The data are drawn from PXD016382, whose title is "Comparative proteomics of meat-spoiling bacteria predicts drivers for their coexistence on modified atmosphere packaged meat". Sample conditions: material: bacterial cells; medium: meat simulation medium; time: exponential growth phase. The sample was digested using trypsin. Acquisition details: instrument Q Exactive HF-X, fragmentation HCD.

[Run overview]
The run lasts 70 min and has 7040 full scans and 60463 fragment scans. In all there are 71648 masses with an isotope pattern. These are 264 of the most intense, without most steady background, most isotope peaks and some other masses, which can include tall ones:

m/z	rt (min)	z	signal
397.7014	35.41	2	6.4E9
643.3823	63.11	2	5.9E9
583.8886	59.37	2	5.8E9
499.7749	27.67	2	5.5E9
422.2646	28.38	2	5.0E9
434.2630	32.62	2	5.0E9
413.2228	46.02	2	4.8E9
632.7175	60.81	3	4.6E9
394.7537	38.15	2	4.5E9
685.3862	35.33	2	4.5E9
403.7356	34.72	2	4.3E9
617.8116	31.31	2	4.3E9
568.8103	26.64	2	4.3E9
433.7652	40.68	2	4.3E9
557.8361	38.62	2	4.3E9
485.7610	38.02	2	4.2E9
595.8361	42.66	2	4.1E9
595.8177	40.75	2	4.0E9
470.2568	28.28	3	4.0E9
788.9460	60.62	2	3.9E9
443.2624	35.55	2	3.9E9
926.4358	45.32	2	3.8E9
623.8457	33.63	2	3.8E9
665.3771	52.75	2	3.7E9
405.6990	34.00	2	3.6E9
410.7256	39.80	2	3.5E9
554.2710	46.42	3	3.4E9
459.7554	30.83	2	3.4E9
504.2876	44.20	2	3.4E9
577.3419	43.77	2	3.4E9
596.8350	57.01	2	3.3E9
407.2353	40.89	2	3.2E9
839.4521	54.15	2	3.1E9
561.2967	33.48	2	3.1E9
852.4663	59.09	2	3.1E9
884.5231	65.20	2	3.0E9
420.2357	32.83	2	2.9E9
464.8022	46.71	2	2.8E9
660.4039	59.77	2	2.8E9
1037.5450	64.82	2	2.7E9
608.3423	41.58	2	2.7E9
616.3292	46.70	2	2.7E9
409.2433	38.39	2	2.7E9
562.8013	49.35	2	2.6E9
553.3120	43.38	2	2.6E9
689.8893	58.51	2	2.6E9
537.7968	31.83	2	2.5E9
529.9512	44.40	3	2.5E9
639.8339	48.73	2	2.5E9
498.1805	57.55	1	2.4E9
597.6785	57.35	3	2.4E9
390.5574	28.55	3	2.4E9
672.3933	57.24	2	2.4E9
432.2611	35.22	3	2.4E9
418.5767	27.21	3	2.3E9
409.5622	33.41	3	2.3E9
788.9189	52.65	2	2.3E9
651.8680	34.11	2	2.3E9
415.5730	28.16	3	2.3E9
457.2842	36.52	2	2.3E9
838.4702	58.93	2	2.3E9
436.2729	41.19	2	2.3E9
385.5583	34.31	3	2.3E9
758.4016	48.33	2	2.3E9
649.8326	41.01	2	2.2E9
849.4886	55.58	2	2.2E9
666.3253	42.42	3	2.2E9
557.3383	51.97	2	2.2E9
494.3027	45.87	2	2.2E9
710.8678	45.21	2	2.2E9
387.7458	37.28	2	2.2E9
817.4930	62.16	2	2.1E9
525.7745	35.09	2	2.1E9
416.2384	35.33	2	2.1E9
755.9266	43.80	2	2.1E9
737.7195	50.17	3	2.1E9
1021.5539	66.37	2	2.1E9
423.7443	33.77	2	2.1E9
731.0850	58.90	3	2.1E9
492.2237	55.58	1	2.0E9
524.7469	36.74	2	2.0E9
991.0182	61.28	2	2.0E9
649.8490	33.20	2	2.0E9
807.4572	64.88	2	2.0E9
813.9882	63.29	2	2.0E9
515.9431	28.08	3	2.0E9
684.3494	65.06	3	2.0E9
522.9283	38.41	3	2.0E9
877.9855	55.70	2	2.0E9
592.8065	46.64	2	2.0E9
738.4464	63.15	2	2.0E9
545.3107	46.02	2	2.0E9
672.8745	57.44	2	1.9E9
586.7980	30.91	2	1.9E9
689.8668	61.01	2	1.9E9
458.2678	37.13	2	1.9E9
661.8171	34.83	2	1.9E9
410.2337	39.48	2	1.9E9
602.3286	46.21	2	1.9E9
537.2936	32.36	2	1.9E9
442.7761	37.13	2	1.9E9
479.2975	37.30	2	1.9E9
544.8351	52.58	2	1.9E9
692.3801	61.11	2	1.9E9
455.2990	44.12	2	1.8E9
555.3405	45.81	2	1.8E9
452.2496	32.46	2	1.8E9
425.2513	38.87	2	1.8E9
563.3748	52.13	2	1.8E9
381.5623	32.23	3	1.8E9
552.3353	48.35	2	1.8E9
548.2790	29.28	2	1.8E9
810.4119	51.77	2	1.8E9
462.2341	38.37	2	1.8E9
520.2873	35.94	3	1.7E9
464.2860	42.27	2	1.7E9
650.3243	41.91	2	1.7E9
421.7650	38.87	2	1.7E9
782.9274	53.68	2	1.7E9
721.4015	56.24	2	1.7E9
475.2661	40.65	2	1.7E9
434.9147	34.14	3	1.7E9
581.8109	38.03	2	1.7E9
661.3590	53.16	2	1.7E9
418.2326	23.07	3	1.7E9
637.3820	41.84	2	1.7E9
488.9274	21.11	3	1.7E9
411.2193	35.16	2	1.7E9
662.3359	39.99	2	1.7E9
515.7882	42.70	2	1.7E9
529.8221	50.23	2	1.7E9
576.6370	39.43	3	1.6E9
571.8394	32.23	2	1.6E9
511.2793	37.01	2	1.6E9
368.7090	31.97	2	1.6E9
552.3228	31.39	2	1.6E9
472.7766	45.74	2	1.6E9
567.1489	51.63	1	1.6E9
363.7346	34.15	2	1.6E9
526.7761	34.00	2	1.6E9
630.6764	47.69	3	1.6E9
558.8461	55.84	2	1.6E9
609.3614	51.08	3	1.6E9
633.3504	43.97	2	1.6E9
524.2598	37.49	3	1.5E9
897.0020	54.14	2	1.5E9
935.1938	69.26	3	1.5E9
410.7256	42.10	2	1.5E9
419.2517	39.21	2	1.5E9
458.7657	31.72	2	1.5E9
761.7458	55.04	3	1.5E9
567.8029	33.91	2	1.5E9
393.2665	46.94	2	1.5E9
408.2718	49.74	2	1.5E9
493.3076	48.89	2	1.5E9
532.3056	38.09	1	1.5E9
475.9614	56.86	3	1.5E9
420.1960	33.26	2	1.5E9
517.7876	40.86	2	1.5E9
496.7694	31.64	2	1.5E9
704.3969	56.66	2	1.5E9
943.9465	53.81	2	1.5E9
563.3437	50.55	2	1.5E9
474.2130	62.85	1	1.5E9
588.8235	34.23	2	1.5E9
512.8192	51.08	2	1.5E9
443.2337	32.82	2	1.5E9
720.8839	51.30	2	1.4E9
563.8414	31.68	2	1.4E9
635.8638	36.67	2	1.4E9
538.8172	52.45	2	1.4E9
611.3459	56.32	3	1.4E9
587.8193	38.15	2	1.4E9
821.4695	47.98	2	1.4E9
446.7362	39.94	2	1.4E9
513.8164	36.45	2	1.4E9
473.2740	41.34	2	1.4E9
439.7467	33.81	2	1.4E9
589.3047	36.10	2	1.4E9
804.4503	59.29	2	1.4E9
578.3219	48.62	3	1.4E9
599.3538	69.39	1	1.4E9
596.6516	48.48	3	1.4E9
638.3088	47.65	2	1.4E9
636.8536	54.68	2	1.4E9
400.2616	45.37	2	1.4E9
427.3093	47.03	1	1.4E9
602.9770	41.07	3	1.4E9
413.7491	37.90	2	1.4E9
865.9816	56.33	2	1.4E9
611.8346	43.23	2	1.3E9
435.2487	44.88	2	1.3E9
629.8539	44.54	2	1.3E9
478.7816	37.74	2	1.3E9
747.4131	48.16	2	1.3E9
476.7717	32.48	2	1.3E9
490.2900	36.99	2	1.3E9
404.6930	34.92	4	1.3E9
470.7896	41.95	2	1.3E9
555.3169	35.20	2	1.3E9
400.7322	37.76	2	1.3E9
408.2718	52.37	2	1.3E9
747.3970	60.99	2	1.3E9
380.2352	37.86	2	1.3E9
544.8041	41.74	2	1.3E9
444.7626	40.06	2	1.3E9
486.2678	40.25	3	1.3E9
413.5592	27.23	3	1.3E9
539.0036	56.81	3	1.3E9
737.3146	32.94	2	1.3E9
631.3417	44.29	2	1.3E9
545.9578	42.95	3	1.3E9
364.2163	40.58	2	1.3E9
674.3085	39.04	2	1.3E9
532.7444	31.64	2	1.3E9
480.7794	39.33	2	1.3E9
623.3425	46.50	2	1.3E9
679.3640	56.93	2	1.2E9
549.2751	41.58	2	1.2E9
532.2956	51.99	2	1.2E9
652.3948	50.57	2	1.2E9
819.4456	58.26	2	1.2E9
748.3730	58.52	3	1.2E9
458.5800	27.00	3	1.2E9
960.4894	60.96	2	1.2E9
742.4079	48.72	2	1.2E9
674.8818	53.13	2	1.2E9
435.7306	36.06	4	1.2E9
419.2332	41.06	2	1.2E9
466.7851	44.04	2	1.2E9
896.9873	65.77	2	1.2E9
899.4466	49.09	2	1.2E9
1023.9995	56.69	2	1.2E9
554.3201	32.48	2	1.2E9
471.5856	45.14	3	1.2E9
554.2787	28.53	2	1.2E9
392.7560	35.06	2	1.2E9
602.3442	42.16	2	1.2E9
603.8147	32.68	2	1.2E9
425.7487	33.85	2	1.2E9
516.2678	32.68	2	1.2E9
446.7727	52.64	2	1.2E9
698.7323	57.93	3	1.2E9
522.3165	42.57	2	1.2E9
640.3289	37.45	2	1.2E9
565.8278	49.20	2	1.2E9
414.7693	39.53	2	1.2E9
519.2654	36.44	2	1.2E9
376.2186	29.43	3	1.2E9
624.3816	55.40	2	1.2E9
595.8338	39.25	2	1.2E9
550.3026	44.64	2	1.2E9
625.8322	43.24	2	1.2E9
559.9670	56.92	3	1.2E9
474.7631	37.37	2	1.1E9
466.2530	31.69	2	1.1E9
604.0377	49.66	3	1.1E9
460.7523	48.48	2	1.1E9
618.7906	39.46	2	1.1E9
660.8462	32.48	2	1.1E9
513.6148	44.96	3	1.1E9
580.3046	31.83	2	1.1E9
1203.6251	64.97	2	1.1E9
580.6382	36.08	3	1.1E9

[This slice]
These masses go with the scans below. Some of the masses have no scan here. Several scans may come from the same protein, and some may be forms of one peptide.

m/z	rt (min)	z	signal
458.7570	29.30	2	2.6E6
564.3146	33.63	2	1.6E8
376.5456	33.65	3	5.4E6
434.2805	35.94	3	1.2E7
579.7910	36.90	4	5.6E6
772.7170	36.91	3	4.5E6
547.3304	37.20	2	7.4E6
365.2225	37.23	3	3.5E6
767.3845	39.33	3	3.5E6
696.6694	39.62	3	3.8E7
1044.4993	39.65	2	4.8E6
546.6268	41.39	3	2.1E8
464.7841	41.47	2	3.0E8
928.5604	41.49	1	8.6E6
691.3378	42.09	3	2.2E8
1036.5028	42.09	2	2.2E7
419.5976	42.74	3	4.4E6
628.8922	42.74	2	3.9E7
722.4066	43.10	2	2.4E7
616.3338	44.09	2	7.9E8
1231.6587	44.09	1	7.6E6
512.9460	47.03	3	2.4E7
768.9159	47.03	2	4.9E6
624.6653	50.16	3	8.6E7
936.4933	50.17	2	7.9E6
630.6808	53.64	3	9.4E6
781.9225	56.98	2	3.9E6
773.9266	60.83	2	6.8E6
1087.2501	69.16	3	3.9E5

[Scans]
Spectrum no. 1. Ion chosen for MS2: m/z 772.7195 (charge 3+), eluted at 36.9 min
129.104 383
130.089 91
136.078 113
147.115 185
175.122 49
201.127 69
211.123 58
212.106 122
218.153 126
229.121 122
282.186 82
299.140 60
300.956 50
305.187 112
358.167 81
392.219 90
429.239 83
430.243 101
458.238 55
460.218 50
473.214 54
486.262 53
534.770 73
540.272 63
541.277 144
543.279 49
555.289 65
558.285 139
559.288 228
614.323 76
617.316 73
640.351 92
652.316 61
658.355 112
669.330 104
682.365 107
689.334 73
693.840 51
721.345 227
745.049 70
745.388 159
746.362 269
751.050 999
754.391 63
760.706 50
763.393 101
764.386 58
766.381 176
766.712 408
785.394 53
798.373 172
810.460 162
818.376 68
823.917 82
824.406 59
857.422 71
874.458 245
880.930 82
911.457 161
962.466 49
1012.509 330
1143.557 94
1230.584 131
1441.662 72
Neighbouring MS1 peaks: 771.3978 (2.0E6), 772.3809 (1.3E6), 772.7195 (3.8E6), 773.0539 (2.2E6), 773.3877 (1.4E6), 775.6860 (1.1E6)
Proposed sequence: AREM(+15.99)LEKPNSMTLENYSSAK picked at isotope +1 (99%)
From: DNA-directed RNA polymerase subunit omega (rpoZ, A0A291KIU7)
Interpreted peaks:
147.115  y1
218.153  y2
305.187  y3
392.219  y4
555.289  y5
669.330  y6
798.373  y7
911.457  y8
1012.509  y9
1143.557  y10
1230.584  y11
721.345  y13(2+)
785.394  y14(2+)
617.316  b5
746.362  b6
874.458  b7
486.262  b8(2+)
543.279  b9(2+)
652.316  b11(2+)
823.917  b14(2+)
880.930  b15(2+)
962.466  b16(2+)
129.104  y1-H2O
130.089  y1-NH3
201.127  y2-NH3
211.123  b2-NH3
682.365  b6-CH4SO
810.460  b7-CH4SO
534.770  b9-NH3(2+)
693.840  b12-H2O(2+)
751.050  prec-CH4SO(3+)
766.381  prec-H2O(3+)
766.712  prec-NH3(3+)
212.106  internal PN
299.140  internal PNS
136.078  Imm-Y

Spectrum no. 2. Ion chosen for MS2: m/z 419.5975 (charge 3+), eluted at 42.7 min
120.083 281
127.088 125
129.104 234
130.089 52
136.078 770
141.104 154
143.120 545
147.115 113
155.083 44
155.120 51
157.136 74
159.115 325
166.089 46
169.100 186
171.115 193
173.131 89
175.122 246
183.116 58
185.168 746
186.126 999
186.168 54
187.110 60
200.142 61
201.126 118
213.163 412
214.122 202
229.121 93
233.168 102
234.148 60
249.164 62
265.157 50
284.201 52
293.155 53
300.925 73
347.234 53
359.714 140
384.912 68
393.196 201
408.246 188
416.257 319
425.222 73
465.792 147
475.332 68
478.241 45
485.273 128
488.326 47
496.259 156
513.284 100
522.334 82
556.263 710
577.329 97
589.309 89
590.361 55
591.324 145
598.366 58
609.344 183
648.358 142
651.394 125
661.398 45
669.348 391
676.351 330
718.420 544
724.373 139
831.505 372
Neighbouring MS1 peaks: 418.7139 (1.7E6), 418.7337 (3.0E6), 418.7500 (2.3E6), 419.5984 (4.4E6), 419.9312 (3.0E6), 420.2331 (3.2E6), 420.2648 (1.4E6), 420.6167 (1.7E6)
Proposed sequence: NVLVIGADKLSK (99%)
From: Beta-ketoacyl-[acyl-carrier-protein] synthase III (fabH, A0A1D2KCR8)
Interpreted peaks:
147.115  y1
234.148  y2
347.234  y3
475.332  y4
590.361  y5
661.398  y6
718.420  y7
359.714  y7(2+)
831.505  y8
416.257  y8(2+)
465.792  y9(2+)
522.334  y10(2+)
214.122  b2
129.104  y1-H2O
130.089  y1-NH3
186.126  a2

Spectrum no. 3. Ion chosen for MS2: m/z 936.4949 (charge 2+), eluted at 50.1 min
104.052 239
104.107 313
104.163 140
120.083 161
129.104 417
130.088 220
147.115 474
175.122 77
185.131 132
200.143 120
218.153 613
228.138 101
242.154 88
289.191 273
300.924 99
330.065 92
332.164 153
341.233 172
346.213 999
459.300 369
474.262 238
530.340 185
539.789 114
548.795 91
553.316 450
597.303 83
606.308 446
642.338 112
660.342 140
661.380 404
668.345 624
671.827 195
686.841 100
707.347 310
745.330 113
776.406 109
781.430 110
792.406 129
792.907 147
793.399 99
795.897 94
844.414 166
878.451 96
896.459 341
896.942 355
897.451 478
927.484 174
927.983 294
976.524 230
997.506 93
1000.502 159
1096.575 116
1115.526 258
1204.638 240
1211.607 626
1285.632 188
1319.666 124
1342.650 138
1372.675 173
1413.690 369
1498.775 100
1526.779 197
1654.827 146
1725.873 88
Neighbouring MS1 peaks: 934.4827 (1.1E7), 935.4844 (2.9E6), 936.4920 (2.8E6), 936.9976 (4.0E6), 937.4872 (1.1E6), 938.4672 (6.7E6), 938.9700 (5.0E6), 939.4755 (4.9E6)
Proposed sequence: RIAPDDIDTVDMAIGAAK (99%)
From: Beta-ketoacyl-[acyl-carrier-protein] synthase III (fabH, A0A1D2KCR8)
Interpreted peaks:
147.115  y1
218.153  y2
289.191  y3
346.213  y4
459.300  y5
530.340  y6
661.380  y7
776.406  y8
976.524  y10
1204.638  y12
1319.666  y13
660.342  y13(2+)
341.233  b3
553.316  b5
668.345  b6
781.430  b7
896.459  b8
997.506  b9
1096.575  b10
548.795  b10(2+)
1211.607  b11
606.308  b11(2+)
1342.650  b12
671.827  b12(2+)
1413.690  b13
707.347  b13(2+)
1526.779  b14
792.406  b15(2+)
1654.827  b16
1725.873  b17
129.104  y1-H2O
130.088  y1-NH3
200.143  y2-H2O
878.451  b8-H2O
539.789  b10-H2O(2+)
597.303  b11-H2O(2+)
1498.775  a14
927.484  prec-H2O(2+)
927.983  prec-NH3(2+)
185.131  internal IA
242.154  internal AIG
104.052  Imm-M
792.907  b15(2+)+i

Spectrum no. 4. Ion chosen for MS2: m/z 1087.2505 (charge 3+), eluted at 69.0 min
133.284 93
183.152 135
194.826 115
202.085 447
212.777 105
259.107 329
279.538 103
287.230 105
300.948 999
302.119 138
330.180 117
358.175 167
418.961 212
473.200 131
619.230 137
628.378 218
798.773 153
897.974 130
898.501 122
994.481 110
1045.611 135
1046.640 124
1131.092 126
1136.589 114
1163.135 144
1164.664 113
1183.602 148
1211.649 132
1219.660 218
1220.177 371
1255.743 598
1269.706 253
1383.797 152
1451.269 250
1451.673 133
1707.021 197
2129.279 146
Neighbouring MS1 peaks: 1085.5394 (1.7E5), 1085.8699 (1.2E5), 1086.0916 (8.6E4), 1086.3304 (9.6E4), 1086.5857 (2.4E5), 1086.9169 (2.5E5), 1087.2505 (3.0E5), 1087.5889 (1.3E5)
Proposed sequence: NSGVDTFVLGC(+57.02)THYPLLQPIIENVLGSSVK picked at isotope +2 (90%)
From: Glutamate racemase (murI, A0A1D2LZX2)
Interpreted peaks:
1045.611  y10
1255.743  y12
628.378  y12(2+)
1383.797  y13
1707.021  y16
1163.135  y21(2+)
1219.660  y22(2+)
202.085  b2
259.107  b3
358.175  b4
473.200  b5
330.180  a4

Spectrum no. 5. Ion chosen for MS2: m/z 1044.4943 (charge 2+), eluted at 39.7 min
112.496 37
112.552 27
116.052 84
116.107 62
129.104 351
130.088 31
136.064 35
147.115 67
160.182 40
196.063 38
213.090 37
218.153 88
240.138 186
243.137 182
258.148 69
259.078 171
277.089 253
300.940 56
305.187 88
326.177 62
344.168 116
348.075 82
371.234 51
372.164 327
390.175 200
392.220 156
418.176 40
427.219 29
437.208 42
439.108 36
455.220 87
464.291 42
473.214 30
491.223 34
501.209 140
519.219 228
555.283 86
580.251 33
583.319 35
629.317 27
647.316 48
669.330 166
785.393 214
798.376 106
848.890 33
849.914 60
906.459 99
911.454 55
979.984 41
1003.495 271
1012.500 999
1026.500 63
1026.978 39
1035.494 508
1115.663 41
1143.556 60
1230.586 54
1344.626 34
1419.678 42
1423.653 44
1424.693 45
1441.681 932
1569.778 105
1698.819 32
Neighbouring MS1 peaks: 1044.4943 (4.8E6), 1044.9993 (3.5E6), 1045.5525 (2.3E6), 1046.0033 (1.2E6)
Proposed sequence: EM(+15.99)LEKPNSMTLENYSSAK (90%)
From: DNA-directed RNA polymerase subunit omega (rpoZ, A0A291KIU7)
Interpreted peaks:
147.115  y1
218.153  y2
305.187  y3
392.220  y4
555.283  y5
669.330  y6
798.376  y7
911.454  y8
1012.500  y9
1143.556  y10
1230.586  y11
1344.626  y12
1441.681  y13
1569.778  y14
785.393  y14(2+)
1698.819  y15
849.914  y15(2+)
906.459  y16(2+)
979.984  y17(2+)
277.089  b2
390.175  b3
519.219  b4
647.316  b5
1419.678  b12
848.890  b14(2+)
129.104  y1-H2O
130.088  y1-NH3
213.090  b2-CH4SO
259.078  b2-H2O
326.177  b3-CH4SO
372.164  b3-H2O
455.220  b4-CH4SO
501.209  b4-H2O
583.319  b5-CH4SO
491.223  a4
1035.494  prec-H2O(2+)
240.138  internal EK-H2O
243.137  internal LE
258.148  internal EK
371.234  internal LEK

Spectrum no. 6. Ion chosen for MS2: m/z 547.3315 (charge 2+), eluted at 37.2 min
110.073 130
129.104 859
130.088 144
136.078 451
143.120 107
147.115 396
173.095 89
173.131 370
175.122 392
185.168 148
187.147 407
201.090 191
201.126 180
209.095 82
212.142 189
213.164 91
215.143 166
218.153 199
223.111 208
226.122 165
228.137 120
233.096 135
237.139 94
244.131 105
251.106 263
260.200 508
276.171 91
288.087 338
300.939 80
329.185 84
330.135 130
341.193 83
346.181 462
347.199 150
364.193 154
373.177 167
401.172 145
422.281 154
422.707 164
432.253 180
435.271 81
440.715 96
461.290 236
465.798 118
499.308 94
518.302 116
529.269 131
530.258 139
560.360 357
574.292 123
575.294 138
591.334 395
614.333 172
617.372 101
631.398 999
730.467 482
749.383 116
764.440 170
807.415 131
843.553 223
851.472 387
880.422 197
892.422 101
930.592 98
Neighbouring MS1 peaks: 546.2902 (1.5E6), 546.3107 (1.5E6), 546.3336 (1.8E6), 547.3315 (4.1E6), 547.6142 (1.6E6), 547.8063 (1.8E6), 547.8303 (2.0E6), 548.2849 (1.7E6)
Proposed sequence: YSLVAVASKR (99%)
From: DNA-directed RNA polymerase subunit omega (rpoZ, A0A291KIU7)
Interpreted peaks:
175.122  y1
461.290  y4
560.360  y5
631.398  y6
730.467  y7
843.553  y8
422.281  y8(2+)
930.592  y9
465.798  y9(2+)
251.106  b2
364.193  b3
233.096  b2-H2O
346.181  b3-H2O
223.111  a2
329.185  internal AVAS
136.078  Imm-Y

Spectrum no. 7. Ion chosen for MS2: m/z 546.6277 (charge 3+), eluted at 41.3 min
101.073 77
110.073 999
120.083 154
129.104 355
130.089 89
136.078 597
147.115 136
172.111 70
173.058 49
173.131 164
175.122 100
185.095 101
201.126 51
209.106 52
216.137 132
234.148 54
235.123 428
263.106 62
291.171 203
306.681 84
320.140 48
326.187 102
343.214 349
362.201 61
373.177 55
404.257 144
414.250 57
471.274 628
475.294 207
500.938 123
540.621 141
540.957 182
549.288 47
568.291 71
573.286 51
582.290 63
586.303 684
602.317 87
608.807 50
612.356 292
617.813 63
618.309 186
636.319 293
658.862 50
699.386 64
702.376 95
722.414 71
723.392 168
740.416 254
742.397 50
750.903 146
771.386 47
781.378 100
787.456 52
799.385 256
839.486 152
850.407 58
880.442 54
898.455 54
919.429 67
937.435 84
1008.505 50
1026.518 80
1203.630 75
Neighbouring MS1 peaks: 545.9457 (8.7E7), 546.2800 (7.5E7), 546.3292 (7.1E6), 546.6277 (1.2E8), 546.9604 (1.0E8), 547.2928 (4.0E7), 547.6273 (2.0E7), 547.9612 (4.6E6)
Proposed sequence: HPSISNYVQHAIGSK (99%)
From: Beta-ketoacyl-[acyl-carrier-protein] synthase III (fabH, A0A1D2KCR8)
Interpreted peaks:
147.115  y1
234.148  y2
291.171  y3
404.257  y4
475.294  y5
612.356  y6
306.681  y6(2+)
740.416  y7
839.486  y8
1203.630  y11
602.317  y11(2+)
658.862  y12(2+)
702.376  y13(2+)
750.903  y14(2+)
500.938  y14(3+)
235.123  b2
636.319  b6
799.385  b7
898.455  b8
1026.518  b9
582.290  b10(2+)
617.813  b11(2+)
129.104  y1-H2O
130.089  y1-NH3
216.137  y2-H2O
723.392  y7-NH3
362.201  y7-NH3(2+)
742.397  y14-NH3(2+)
618.309  b6-H2O
781.378  b7-H2O
880.442  b8-H2O
1008.505  b9-H2O
573.286  b10-H2O(2+)
608.807  b11-H2O(2+)
771.386  a7
540.621  prec-H2O(3+)
173.131  internal SI-CO
185.095  internal PS
201.126  internal SI
209.106  internal HA
101.073  Imm-Q
110.073  Imm-H
136.078  Imm-Y
540.957  prec-H2O(3+)+i
Probably co-isolated: SKTGVDFDSLDGAPAR (3+, m/z 545.94): y1 175.122, y3 343.214, y4 414.250, y5 471.274, y6 586.303, y7 699.386, b8 850.407, b9 937.435

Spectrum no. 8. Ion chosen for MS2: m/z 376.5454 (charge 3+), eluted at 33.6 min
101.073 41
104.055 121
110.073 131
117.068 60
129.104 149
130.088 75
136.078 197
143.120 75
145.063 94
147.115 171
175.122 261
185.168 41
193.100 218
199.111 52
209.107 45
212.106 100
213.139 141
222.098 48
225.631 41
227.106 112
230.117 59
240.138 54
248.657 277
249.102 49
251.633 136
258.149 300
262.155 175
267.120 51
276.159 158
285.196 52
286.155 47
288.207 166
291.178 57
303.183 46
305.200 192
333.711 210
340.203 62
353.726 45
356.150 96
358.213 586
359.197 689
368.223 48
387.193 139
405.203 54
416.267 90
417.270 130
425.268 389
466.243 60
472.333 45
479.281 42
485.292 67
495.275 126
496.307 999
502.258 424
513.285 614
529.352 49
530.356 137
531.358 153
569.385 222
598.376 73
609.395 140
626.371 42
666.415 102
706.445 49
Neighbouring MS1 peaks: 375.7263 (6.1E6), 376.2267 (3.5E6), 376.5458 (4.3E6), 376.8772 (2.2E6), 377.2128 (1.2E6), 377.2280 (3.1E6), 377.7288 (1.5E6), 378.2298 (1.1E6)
Proposed sequence: ERLNLPEEK (99%)
From: Beta-ketoacyl-[acyl-carrier-protein] synthase III (fabH, A0A1D2KCR8)
Interpreted peaks:
147.115  y1
276.159  y2
405.203  y3
502.258  y4
251.633  y4(2+)
286.155  b2
513.285  b4
626.371  b5
129.104  y1-H2O
130.088  y1-NH3
258.149  y2-H2O
387.193  y3-H2O
495.275  b4-H2O
485.292  a4
598.376  a5
356.150  internal PEE

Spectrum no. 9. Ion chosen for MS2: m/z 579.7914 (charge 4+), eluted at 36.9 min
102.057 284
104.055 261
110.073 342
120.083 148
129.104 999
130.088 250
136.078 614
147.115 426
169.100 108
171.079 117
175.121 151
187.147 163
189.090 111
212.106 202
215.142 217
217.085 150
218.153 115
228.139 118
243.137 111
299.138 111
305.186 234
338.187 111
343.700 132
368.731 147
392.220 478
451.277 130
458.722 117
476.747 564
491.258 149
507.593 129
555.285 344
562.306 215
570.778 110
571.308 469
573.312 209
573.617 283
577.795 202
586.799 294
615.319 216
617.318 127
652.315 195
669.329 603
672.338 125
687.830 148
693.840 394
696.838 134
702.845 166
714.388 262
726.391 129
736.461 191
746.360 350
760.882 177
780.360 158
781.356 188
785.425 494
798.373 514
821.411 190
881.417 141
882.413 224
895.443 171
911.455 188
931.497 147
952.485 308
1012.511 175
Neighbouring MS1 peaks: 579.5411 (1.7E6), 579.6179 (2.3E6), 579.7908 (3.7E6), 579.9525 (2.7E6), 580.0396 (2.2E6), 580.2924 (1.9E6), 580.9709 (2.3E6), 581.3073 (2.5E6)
Proposed sequence: AREM(+15.99)LEKPNSMTLENYSSAK picked at isotope +1 (99%)
From: DNA-directed RNA polymerase subunit omega (rpoZ, A0A291KIU7)
Interpreted peaks:
147.115  y1
218.153  y2
305.186  y3
392.220  y4
555.285  y5
669.329  y6
798.373  y7
911.455  y8
1012.511  y9
617.318  b5
746.360  b6
586.799  b10(2+)
652.315  b11(2+)
702.845  b12(2+)
129.104  y1-H2O
130.088  y1-NH3
780.360  y7-H2O
577.795  b10-H2O(2+)
693.840  b12-H2O(2+)
299.138  internal PNS
102.057  Imm-E
104.055  Imm-M
136.078  Imm-Y

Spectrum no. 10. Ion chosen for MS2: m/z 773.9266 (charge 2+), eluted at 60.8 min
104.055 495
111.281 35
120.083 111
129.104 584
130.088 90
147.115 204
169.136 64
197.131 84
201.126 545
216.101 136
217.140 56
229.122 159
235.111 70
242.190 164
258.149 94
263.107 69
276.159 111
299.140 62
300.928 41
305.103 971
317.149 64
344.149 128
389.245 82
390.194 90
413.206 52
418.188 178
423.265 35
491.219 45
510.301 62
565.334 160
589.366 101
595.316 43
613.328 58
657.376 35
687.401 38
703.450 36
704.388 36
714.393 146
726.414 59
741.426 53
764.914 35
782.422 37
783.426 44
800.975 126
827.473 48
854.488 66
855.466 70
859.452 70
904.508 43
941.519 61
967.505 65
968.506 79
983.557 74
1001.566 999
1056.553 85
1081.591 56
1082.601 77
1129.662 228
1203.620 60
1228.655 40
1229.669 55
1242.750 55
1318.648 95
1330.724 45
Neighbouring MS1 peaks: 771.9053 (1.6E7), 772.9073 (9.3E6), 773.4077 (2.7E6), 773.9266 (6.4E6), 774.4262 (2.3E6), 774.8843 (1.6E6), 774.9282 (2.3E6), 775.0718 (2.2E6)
Proposed sequence: (+42.01)-MMIKPSIDSLLEK (99%)
From: DNA-directed RNA polymerase subunit omega (rpoZ, A0A291KIU7)
Interpreted peaks:
147.115  y1
276.159  y2
389.245  y3
589.366  y5
704.388  y6
904.508  y8
1001.566  y9
1129.662  y10
565.334  y10(2+)
1242.750  y11
687.401  y12(2+)
305.103  b2
418.188  b3
129.104  y1-H2O
130.088  y1-NH3
258.149  y2-H2O
983.557  y9-H2O
390.194  a3
764.914  prec-H2O(2+)
201.126  internal SI
229.122  internal ID
242.190  internal IK
413.206  internal PSID
613.328  internal PSIDSL
104.055  Imm-M

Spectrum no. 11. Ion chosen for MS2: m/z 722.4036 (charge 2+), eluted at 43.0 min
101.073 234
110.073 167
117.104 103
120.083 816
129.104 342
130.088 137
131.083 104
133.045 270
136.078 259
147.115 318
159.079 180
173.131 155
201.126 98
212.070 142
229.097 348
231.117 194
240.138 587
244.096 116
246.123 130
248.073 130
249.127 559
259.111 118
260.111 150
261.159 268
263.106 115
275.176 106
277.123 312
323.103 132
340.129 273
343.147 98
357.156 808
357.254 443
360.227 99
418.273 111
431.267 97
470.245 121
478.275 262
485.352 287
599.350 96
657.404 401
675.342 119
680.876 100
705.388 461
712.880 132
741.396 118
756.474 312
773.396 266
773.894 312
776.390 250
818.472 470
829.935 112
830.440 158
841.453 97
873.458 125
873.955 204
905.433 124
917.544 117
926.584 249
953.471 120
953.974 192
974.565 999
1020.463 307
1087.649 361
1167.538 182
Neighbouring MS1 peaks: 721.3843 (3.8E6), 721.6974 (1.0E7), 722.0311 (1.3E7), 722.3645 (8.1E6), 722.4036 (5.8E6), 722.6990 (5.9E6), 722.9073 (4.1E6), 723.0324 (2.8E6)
Proposed sequence: NNQIGVIGTEGTIK (99%)
From: Glutamate racemase (murI, A0A1D2LZX2)
Interpreted peaks:
147.115  y1
418.273  y4
705.388  y7
818.472  y8
917.544  y9
974.565  y10
1087.649  y11
229.097  b2
357.156  b3
470.245  b4
129.104  y1-H2O
130.088  y1-NH3
599.350  y12-H2O(2+)
212.070  b2-NH3
340.129  b3-NH3
101.073  Imm-Q
Probably co-isolated: GTVC(+57.02)SLGDNDAM(+15.99)GLVGDKPLK (3+, m/z 721.70): b2 159.079, y3 357.254, y4 485.352, y6 657.404, y7 756.474, y9 926.584

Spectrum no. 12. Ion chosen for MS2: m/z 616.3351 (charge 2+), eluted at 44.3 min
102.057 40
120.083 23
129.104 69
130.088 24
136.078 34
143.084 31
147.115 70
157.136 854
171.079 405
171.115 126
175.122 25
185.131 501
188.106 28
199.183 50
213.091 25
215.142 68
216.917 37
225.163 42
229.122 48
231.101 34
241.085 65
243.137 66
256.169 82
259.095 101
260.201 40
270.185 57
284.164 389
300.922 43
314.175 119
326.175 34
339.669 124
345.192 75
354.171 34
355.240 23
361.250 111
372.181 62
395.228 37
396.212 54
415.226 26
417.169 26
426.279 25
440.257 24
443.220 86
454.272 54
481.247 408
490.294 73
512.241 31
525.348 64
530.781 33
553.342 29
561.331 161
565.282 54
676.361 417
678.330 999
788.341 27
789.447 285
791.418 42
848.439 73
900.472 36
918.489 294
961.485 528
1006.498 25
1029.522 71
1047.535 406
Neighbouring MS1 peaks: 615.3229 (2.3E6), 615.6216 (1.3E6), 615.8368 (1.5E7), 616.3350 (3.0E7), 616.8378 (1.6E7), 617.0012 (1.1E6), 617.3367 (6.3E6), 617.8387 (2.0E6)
Proposed sequence: ALEEIDAETLK (99%)
From: DNA-directed RNA polymerase subunit omega (rpoZ, A0A291KIU7)
Interpreted peaks:
147.115  y1
260.201  y2
361.250  y3
490.294  y4
561.331  y5
676.361  y6
789.447  y7
395.228  y7(2+)
918.489  y8
1047.535  y9
185.131  b2
314.175  b3
443.220  b4
129.104  y1-H2O
130.088  y1-NH3
900.472  y8-H2O
1029.522  y9-H2O
157.136  a2
415.226  a4
213.091  internal ET-H2O
215.142  internal TL
229.122  internal ID
231.101  internal ET
241.085  internal EE-H2O
243.137  internal LE
259.095  internal EE
354.171  internal LEE-H2O
372.181  internal LEE
417.169  internal DAET
102.057  Imm-E

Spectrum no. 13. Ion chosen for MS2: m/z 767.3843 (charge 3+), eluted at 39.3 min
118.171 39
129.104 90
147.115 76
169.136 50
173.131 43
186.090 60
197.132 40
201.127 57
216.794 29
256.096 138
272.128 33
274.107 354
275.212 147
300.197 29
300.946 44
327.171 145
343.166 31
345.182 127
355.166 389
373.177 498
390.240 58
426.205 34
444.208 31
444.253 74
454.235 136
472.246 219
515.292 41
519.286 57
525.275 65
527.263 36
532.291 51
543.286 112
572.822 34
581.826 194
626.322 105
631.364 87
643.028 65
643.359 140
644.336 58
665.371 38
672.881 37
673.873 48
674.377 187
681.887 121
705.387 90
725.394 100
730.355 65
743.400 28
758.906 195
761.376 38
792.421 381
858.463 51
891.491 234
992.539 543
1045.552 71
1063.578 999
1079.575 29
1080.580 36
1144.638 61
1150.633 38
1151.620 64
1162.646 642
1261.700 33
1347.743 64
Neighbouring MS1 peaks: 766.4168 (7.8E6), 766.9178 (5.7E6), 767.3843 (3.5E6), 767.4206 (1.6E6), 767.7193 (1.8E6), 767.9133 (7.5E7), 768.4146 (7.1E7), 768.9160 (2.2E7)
Proposed sequence: AREMLEKPNSMTLENYSSAK picked at isotope +1 (30%)
From: DNA-directed RNA polymerase subunit omega (rpoZ, A0A291KIU7), if the peptide is right
Interpreted peaks:
147.115  y1
730.355  b6
858.463  b7
201.127  y2-NH3
761.376  prec-NH3(3+)

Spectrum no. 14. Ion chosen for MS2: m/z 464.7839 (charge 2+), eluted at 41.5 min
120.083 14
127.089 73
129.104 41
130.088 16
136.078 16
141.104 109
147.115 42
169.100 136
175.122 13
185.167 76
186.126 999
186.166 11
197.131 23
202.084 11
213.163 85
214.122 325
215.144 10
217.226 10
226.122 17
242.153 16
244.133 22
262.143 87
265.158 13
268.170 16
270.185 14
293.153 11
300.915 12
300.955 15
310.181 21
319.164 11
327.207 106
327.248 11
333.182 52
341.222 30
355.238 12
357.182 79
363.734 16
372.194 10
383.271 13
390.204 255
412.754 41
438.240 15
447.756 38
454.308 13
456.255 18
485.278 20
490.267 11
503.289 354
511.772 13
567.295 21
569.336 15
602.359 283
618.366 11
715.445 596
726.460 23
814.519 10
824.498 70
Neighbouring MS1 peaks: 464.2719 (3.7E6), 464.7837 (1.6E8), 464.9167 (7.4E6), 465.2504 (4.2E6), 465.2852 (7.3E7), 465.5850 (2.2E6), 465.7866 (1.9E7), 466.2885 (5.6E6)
Against scan 2, the neutral mass is about 328.22 Da lighter. Recurring here: scan 2's b2 and y1. Moved by the same mass: that scan's y5 to 262.143 (y2 here), y6 to 333.182 (y3 here), y7 to 390.204 (y4 here), y8 to 503.289 (y5 here).
Proposed sequence: NVLVIGADK (99%)
From: Beta-ketoacyl-[acyl-carrier-protein] synthase III (fabH, A0A1D2KCR8)
Interpreted peaks:
147.115  y1
262.143  y2
333.182  y3
390.204  y4
503.289  y5
602.359  y6
715.445  y7
814.519  y8
214.122  b2
327.207  b3
129.104  y1-H2O
130.088  y1-NH3
244.133  y2-H2O
372.194  y4-H2O
485.278  y5-H2O
310.181  b3-NH3
186.126  a2
185.167  internal VL-CO
213.163  internal VL
242.153  internal IGA
270.185  internal VIG
341.222  internal VIGA
357.182  internal IGAD
383.271  internal LVIG

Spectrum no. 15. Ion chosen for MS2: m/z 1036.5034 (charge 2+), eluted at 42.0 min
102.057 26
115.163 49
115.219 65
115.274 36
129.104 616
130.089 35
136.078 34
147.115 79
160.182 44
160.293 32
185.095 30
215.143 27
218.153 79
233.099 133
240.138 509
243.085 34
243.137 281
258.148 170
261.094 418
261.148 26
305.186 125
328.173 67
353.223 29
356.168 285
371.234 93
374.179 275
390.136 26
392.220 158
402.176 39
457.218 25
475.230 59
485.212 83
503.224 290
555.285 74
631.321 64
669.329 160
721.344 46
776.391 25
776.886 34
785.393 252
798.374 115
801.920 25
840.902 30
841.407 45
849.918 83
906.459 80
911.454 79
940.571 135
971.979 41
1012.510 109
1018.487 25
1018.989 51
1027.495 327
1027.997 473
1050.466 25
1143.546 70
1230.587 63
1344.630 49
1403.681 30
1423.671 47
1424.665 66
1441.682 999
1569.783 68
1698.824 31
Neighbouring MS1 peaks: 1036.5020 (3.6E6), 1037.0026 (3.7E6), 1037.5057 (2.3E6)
Relative to scan 5, the neutral mass is about 15.98 Da lighter. Recurring here: that scan's y11, y12, y13, y14, y14(2+), y15, y15(2+) and y16(2+). Moved by the same mass, divided by the ion's charge: scan 5's b5 to 631.321, b12 to 1403.681, y17(2+) to 971.979.
Proposed sequence: EMLEKPNSMTLENYSSAK (99%)
From: DNA-directed RNA polymerase subunit omega (rpoZ, A0A291KIU7)
Interpreted peaks:
147.115  y1
218.153  y2
305.186  y3
392.220  y4
555.285  y5
669.329  y6
798.374  y7
911.454  y8
1012.510  y9
1143.546  y10
1230.587  y11
1344.630  y12
1441.682  y13
721.344  y13(2+)
1569.783  y14
785.393  y14(2+)
1698.824  y15
849.918  y15(2+)
906.459  y16(2+)
971.979  y17(2+)
261.094  b2
374.179  b3
503.224  b4
631.321  b5
1403.681  b12
129.104  y1-H2O
130.089  y1-NH3
1423.671  y13-H2O
1424.665  y13-NH3
776.391  y14-H2O(2+)
776.886  y14-NH3(2+)
840.902  y15-H2O(2+)
841.407  y15-NH3(2+)
243.085  b2-H2O
356.168  b3-H2O
485.212  b4-H2O
102.057  a1
233.099  a2
475.230  a4
1027.495  prec-H2O(2+)
1027.997  prec-NH3(2+)
215.143  internal TL
240.138  internal EK-H2O
243.137  internal LE
258.148  internal EK
353.223  internal LEK-H2O
371.234  internal LEK
136.078  Imm-Y

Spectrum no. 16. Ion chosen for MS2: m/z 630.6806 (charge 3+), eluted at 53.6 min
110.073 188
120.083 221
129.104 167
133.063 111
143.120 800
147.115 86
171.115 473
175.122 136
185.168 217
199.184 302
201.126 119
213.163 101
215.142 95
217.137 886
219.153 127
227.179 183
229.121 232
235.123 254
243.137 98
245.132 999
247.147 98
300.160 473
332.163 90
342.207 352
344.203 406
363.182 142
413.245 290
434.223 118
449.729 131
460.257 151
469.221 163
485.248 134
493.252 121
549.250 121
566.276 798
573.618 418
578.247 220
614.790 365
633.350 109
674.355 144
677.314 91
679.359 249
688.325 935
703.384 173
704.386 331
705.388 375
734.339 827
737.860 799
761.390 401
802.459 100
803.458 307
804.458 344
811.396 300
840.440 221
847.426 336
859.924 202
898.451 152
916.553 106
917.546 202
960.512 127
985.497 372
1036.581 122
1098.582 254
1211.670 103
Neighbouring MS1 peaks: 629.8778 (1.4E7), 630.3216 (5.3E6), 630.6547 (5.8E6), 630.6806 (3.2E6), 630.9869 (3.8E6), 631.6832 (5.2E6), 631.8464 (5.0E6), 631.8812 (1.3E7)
Proposed sequence: AGIEKEELDLLIPHQAN (90%)
From: Beta-ketoacyl-[acyl-carrier-protein] synthase III (fabH, A0A1D2KCR8)
Interpreted peaks:
133.063  y1
332.163  y3
469.221  y4
566.276  y5
679.359  y6
985.497  b9
493.252  b9(2+)
1098.582  b10
1211.670  b11
549.250  y5-NH3
110.073  Imm-H

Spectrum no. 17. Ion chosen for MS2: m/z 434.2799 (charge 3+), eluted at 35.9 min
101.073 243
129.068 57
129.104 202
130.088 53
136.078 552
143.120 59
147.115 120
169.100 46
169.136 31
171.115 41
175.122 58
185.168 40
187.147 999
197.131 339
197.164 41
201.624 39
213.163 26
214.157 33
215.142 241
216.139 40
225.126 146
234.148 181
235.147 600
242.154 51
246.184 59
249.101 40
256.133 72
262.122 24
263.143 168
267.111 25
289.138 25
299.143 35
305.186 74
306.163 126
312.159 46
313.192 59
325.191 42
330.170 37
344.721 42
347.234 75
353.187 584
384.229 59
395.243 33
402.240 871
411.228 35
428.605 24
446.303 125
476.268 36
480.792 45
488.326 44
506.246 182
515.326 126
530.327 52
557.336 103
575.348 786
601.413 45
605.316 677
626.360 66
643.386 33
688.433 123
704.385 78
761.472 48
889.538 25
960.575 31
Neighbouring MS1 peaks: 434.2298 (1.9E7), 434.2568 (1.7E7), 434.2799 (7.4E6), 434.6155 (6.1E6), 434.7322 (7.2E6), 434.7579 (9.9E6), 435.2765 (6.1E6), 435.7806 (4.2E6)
Proposed sequence: KIVAQTLRPFK (90%)
From: Glutamate racemase (murI, A0A1D2LZX2)
Interpreted peaks:
147.115  y1
761.472  y6
889.538  y7
960.575  y8
480.792  y8(2+)
530.327  y9(2+)
129.104  y1-H2O
130.088  y1-NH3
428.605  prec-NH3(3+)
101.073  Imm-Q

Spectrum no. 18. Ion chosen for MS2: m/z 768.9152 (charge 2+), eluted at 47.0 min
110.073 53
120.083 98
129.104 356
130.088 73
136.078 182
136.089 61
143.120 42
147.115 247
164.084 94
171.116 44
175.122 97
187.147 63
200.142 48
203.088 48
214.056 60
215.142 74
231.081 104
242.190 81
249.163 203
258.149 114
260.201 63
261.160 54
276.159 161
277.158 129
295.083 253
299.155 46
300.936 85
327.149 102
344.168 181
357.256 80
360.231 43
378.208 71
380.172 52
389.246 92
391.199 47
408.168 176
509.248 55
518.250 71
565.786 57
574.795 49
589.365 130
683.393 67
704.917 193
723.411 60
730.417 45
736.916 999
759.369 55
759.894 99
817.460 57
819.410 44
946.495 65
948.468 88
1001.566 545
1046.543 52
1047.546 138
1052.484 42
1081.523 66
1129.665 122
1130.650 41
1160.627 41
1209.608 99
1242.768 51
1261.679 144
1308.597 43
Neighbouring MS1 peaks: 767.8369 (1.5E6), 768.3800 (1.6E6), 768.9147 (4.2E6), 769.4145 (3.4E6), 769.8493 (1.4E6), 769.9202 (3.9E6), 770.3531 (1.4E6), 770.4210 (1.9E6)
Against scan 10, the neutral mass is about 10.02 Da lighter. The peaks in common include scan 10's y1, y2, y3, y5, y9 and y10. Moved by the same mass: that scan's b2 to 295.083, b3 to 408.168.
Proposed sequence: M(+15.99)M(+15.99)IKPSIDSLLEK (99%)
From: DNA-directed RNA polymerase subunit omega (rpoZ, A0A291KIU7)
Interpreted peaks:
147.115  y1
276.159  y2
389.246  y3
589.365  y5
1001.566  y9
1129.665  y10
295.083  b2
408.168  b3
948.468  b8
518.250  b9(2+)
574.795  b10(2+)
1261.679  b11
129.104  y1-H2O
130.088  y1-NH3
258.149  y2-H2O
231.081  b2-CH4SO
344.168  b3-CH4SO
509.248  b9-H2O(2+)
565.786  b10-H2O(2+)
380.172  a3
736.916  prec-CH4SO(2+)

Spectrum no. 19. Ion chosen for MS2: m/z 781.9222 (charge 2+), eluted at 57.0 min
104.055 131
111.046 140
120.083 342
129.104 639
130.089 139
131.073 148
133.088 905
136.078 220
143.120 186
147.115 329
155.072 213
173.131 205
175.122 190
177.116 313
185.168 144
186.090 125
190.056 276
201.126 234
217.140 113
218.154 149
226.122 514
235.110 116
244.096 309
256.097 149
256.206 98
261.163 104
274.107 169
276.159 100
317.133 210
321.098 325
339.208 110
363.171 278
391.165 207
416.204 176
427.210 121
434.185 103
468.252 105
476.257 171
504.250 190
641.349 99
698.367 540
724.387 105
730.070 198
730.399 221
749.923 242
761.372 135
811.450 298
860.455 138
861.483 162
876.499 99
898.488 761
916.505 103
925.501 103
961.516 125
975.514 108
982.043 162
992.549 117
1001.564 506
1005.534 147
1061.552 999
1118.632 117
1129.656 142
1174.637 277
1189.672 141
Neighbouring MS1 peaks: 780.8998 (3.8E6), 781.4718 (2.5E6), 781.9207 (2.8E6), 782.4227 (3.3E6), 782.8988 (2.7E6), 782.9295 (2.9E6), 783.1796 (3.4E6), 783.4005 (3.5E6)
Relative to scan 10, this peptide measures about 15.99 Da heavier. Recurring here: scan 10's y1, y2, y9 and y10. Moved by the same mass: that scan's b2 to 321.098, b3 to 434.185.
Proposed sequence: (+42.01)-M(+15.99)MIKPSIDSLLEK (85%); else (+42.01)-MM(+15.99)IKPSIDSLLEK (5%)
The doubt is over which residue is modified.
From: DNA-directed RNA polymerase subunit omega (rpoZ, A0A291KIU7)
Interpreted peaks under the best match:
147.115  y1
276.159  y2
1001.564  y9
1129.656  y10
190.056  b1
321.098  b2
434.185  b3
129.104  y1-H2O
130.089  y1-NH3
749.923  prec-CH4SO(2+)
104.055  Imm-M

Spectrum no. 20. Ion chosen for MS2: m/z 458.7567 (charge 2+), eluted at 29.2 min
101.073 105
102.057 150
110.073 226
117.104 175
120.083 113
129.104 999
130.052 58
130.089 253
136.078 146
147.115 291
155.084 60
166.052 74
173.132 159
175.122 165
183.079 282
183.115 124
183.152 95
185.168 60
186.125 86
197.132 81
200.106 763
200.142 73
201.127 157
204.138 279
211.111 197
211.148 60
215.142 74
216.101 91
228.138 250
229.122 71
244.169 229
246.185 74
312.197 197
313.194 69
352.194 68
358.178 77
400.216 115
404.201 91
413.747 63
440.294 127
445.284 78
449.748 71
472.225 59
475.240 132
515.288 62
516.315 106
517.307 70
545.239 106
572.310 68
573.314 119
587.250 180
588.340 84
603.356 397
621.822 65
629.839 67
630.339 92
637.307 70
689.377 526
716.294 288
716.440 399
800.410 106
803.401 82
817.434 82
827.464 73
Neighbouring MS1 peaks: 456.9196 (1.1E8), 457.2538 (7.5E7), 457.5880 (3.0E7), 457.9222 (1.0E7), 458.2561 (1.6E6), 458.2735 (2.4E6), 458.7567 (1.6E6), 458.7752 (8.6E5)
Proposed sequence: VQTLAC(+57.02)PK (99%)
From: Glutamate racemase (murI, A0A1D2LZX2)
Interpreted peaks:
147.115  y1
244.169  y2
404.201  y3
475.240  y4
689.377  y6
817.434  y7
228.138  b2
129.104  y1-H2O
130.089  y1-NH3
800.410  y7-NH3
400.216  y7-H2O(2+)
211.111  b2-NH3
200.142  a2
449.748  prec-H2O(2+)
101.073  Imm-Q

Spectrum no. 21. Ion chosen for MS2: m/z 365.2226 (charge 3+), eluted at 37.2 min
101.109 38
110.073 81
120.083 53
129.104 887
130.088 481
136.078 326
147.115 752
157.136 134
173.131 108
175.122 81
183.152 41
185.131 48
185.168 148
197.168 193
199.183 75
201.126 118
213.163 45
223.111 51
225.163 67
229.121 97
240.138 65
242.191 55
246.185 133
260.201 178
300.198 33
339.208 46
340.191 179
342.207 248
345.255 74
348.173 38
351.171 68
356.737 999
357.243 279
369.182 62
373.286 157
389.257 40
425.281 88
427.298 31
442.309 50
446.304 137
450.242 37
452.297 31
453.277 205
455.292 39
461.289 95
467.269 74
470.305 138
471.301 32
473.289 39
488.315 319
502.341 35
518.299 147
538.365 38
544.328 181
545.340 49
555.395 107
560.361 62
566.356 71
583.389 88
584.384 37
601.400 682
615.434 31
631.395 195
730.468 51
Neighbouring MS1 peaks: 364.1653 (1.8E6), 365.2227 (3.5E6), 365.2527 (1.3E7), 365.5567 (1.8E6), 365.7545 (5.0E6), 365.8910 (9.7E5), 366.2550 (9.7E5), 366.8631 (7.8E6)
Same neutral mass as scan 6, in a different charge state and at about the same time. Shared peaks include that scan's y1, y4, y5, y6 and y7.
Proposed sequence: YSLVAVASKR (90%)
From: DNA-directed RNA polymerase subunit omega (rpoZ, A0A291KIU7)
Interpreted peaks:
175.122  y1
461.289  y4
560.361  y5
631.395  y6
730.468  y7
223.111  a2
101.109  Imm-K
136.078  Imm-Y

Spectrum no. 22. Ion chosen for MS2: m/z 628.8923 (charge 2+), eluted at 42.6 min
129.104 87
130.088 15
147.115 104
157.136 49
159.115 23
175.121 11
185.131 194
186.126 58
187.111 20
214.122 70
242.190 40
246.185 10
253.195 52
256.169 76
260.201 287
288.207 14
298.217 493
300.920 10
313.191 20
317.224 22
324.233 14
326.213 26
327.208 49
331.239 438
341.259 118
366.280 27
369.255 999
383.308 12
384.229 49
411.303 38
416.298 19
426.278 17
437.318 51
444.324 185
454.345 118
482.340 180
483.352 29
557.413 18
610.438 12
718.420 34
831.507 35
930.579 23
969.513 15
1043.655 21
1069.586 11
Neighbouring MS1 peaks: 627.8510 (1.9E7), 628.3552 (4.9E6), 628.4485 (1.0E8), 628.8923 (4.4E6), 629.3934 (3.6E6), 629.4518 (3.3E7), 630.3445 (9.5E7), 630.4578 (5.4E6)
The same neutral mass as scan 2, at another charge and at about the same time. Shared peaks include scan 2's b2, y1, y7 and y8.
Proposed sequence: NVLVIGADKLSK (90%)
From: Beta-ketoacyl-[acyl-carrier-protein] synthase III (fabH, A0A1D2KCR8)
Interpreted peaks:
147.115  y1
718.420  y7
831.507  y8
930.579  y9
1043.655  y10
214.122  b2
327.208  b3
426.278  b4
129.104  y1-H2O
130.088  y1-NH3
186.126  a2

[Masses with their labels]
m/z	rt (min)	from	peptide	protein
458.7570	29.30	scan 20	VQTLAC(+57.02)PK	murI
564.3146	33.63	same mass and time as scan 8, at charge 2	ERLNLPEEK	fabH
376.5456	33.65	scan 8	ERLNLPEEK	fabH
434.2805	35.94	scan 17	KIVAQTLRPFK	murI
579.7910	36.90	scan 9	AREM(+15.99)LEKPNSMTLENYSSAK picked at isotope +1	rpoZ
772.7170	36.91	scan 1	AREM(+15.99)LEKPNSMTLENYSSAK picked at isotope +1	rpoZ
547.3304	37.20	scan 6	YSLVAVASKR	rpoZ
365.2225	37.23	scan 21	YSLVAVASKR	rpoZ
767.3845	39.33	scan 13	AREMLEKPNSMTLENYSSAK picked at isotope +1 (only a guess)	rpoZ, if the peptide is right
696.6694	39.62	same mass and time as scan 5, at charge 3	EM(+15.99)LEKPNSMTLENYSSAK	rpoZ
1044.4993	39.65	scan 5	EM(+15.99)LEKPNSMTLENYSSAK	rpoZ
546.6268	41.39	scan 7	HPSISNYVQHAIGSK	fabH
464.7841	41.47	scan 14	NVLVIGADK	fabH
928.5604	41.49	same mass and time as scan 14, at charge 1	NVLVIGADK	fabH
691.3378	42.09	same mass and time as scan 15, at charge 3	EMLEKPNSMTLENYSSAK	rpoZ
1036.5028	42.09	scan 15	EMLEKPNSMTLENYSSAK	rpoZ
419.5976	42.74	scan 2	NVLVIGADKLSK	fabH
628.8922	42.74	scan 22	NVLVIGADKLSK	fabH
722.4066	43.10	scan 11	NNQIGVIGTEGTIK	murI
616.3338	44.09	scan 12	ALEEIDAETLK	rpoZ
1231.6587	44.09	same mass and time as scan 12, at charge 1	ALEEIDAETLK	rpoZ
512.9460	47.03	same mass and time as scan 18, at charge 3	M(+15.99)M(+15.99)IKPSIDSLLEK	rpoZ
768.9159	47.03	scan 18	M(+15.99)M(+15.99)IKPSIDSLLEK	rpoZ
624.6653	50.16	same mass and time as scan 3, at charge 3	RIAPDDIDTVDMAIGAAK	fabH
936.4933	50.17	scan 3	RIAPDDIDTVDMAIGAAK	fabH
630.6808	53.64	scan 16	AGIEKEELDLLIPHQAN	fabH
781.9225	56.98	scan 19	(+42.01)-M(+15.99)MIKPSIDSLLEK (site uncertain)	rpoZ
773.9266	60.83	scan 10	(+42.01)-MMIKPSIDSLLEK	rpoZ
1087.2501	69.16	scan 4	NSGVDTFVLGC(+57.02)THYPLLQPIIENVLGSSVK picked at isotope +2	murI

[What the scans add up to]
- Scans 1, 5, 6, 9, 10, 12, 15, 18, 19 and 21: 5 peptides of DNA-directed RNA polymerase subunit omega (rpoZ, A0A291KIU7). These scans cover residues 1-13, 18-47 and 52-62 of its 71 residues. Scan 13 may belong here too.
- Scans 2, 3, 7, 8, 14, 16 and 22: 6 peptides of Beta-ketoacyl-[acyl-carrier-protein] synthase III (fabH, A0A1D2KCR8). These scans cover residues 43-60, 87-101, 133-144, 224-240 and 249-257 of its 312 residues.
- Scans 4, 11, 17 and 20: 4 peptides of Glutamate racemase (murI, A0A1D2LZX2). These scans cover residues 108-121, 138-145 and 162-202 of its 269 residues.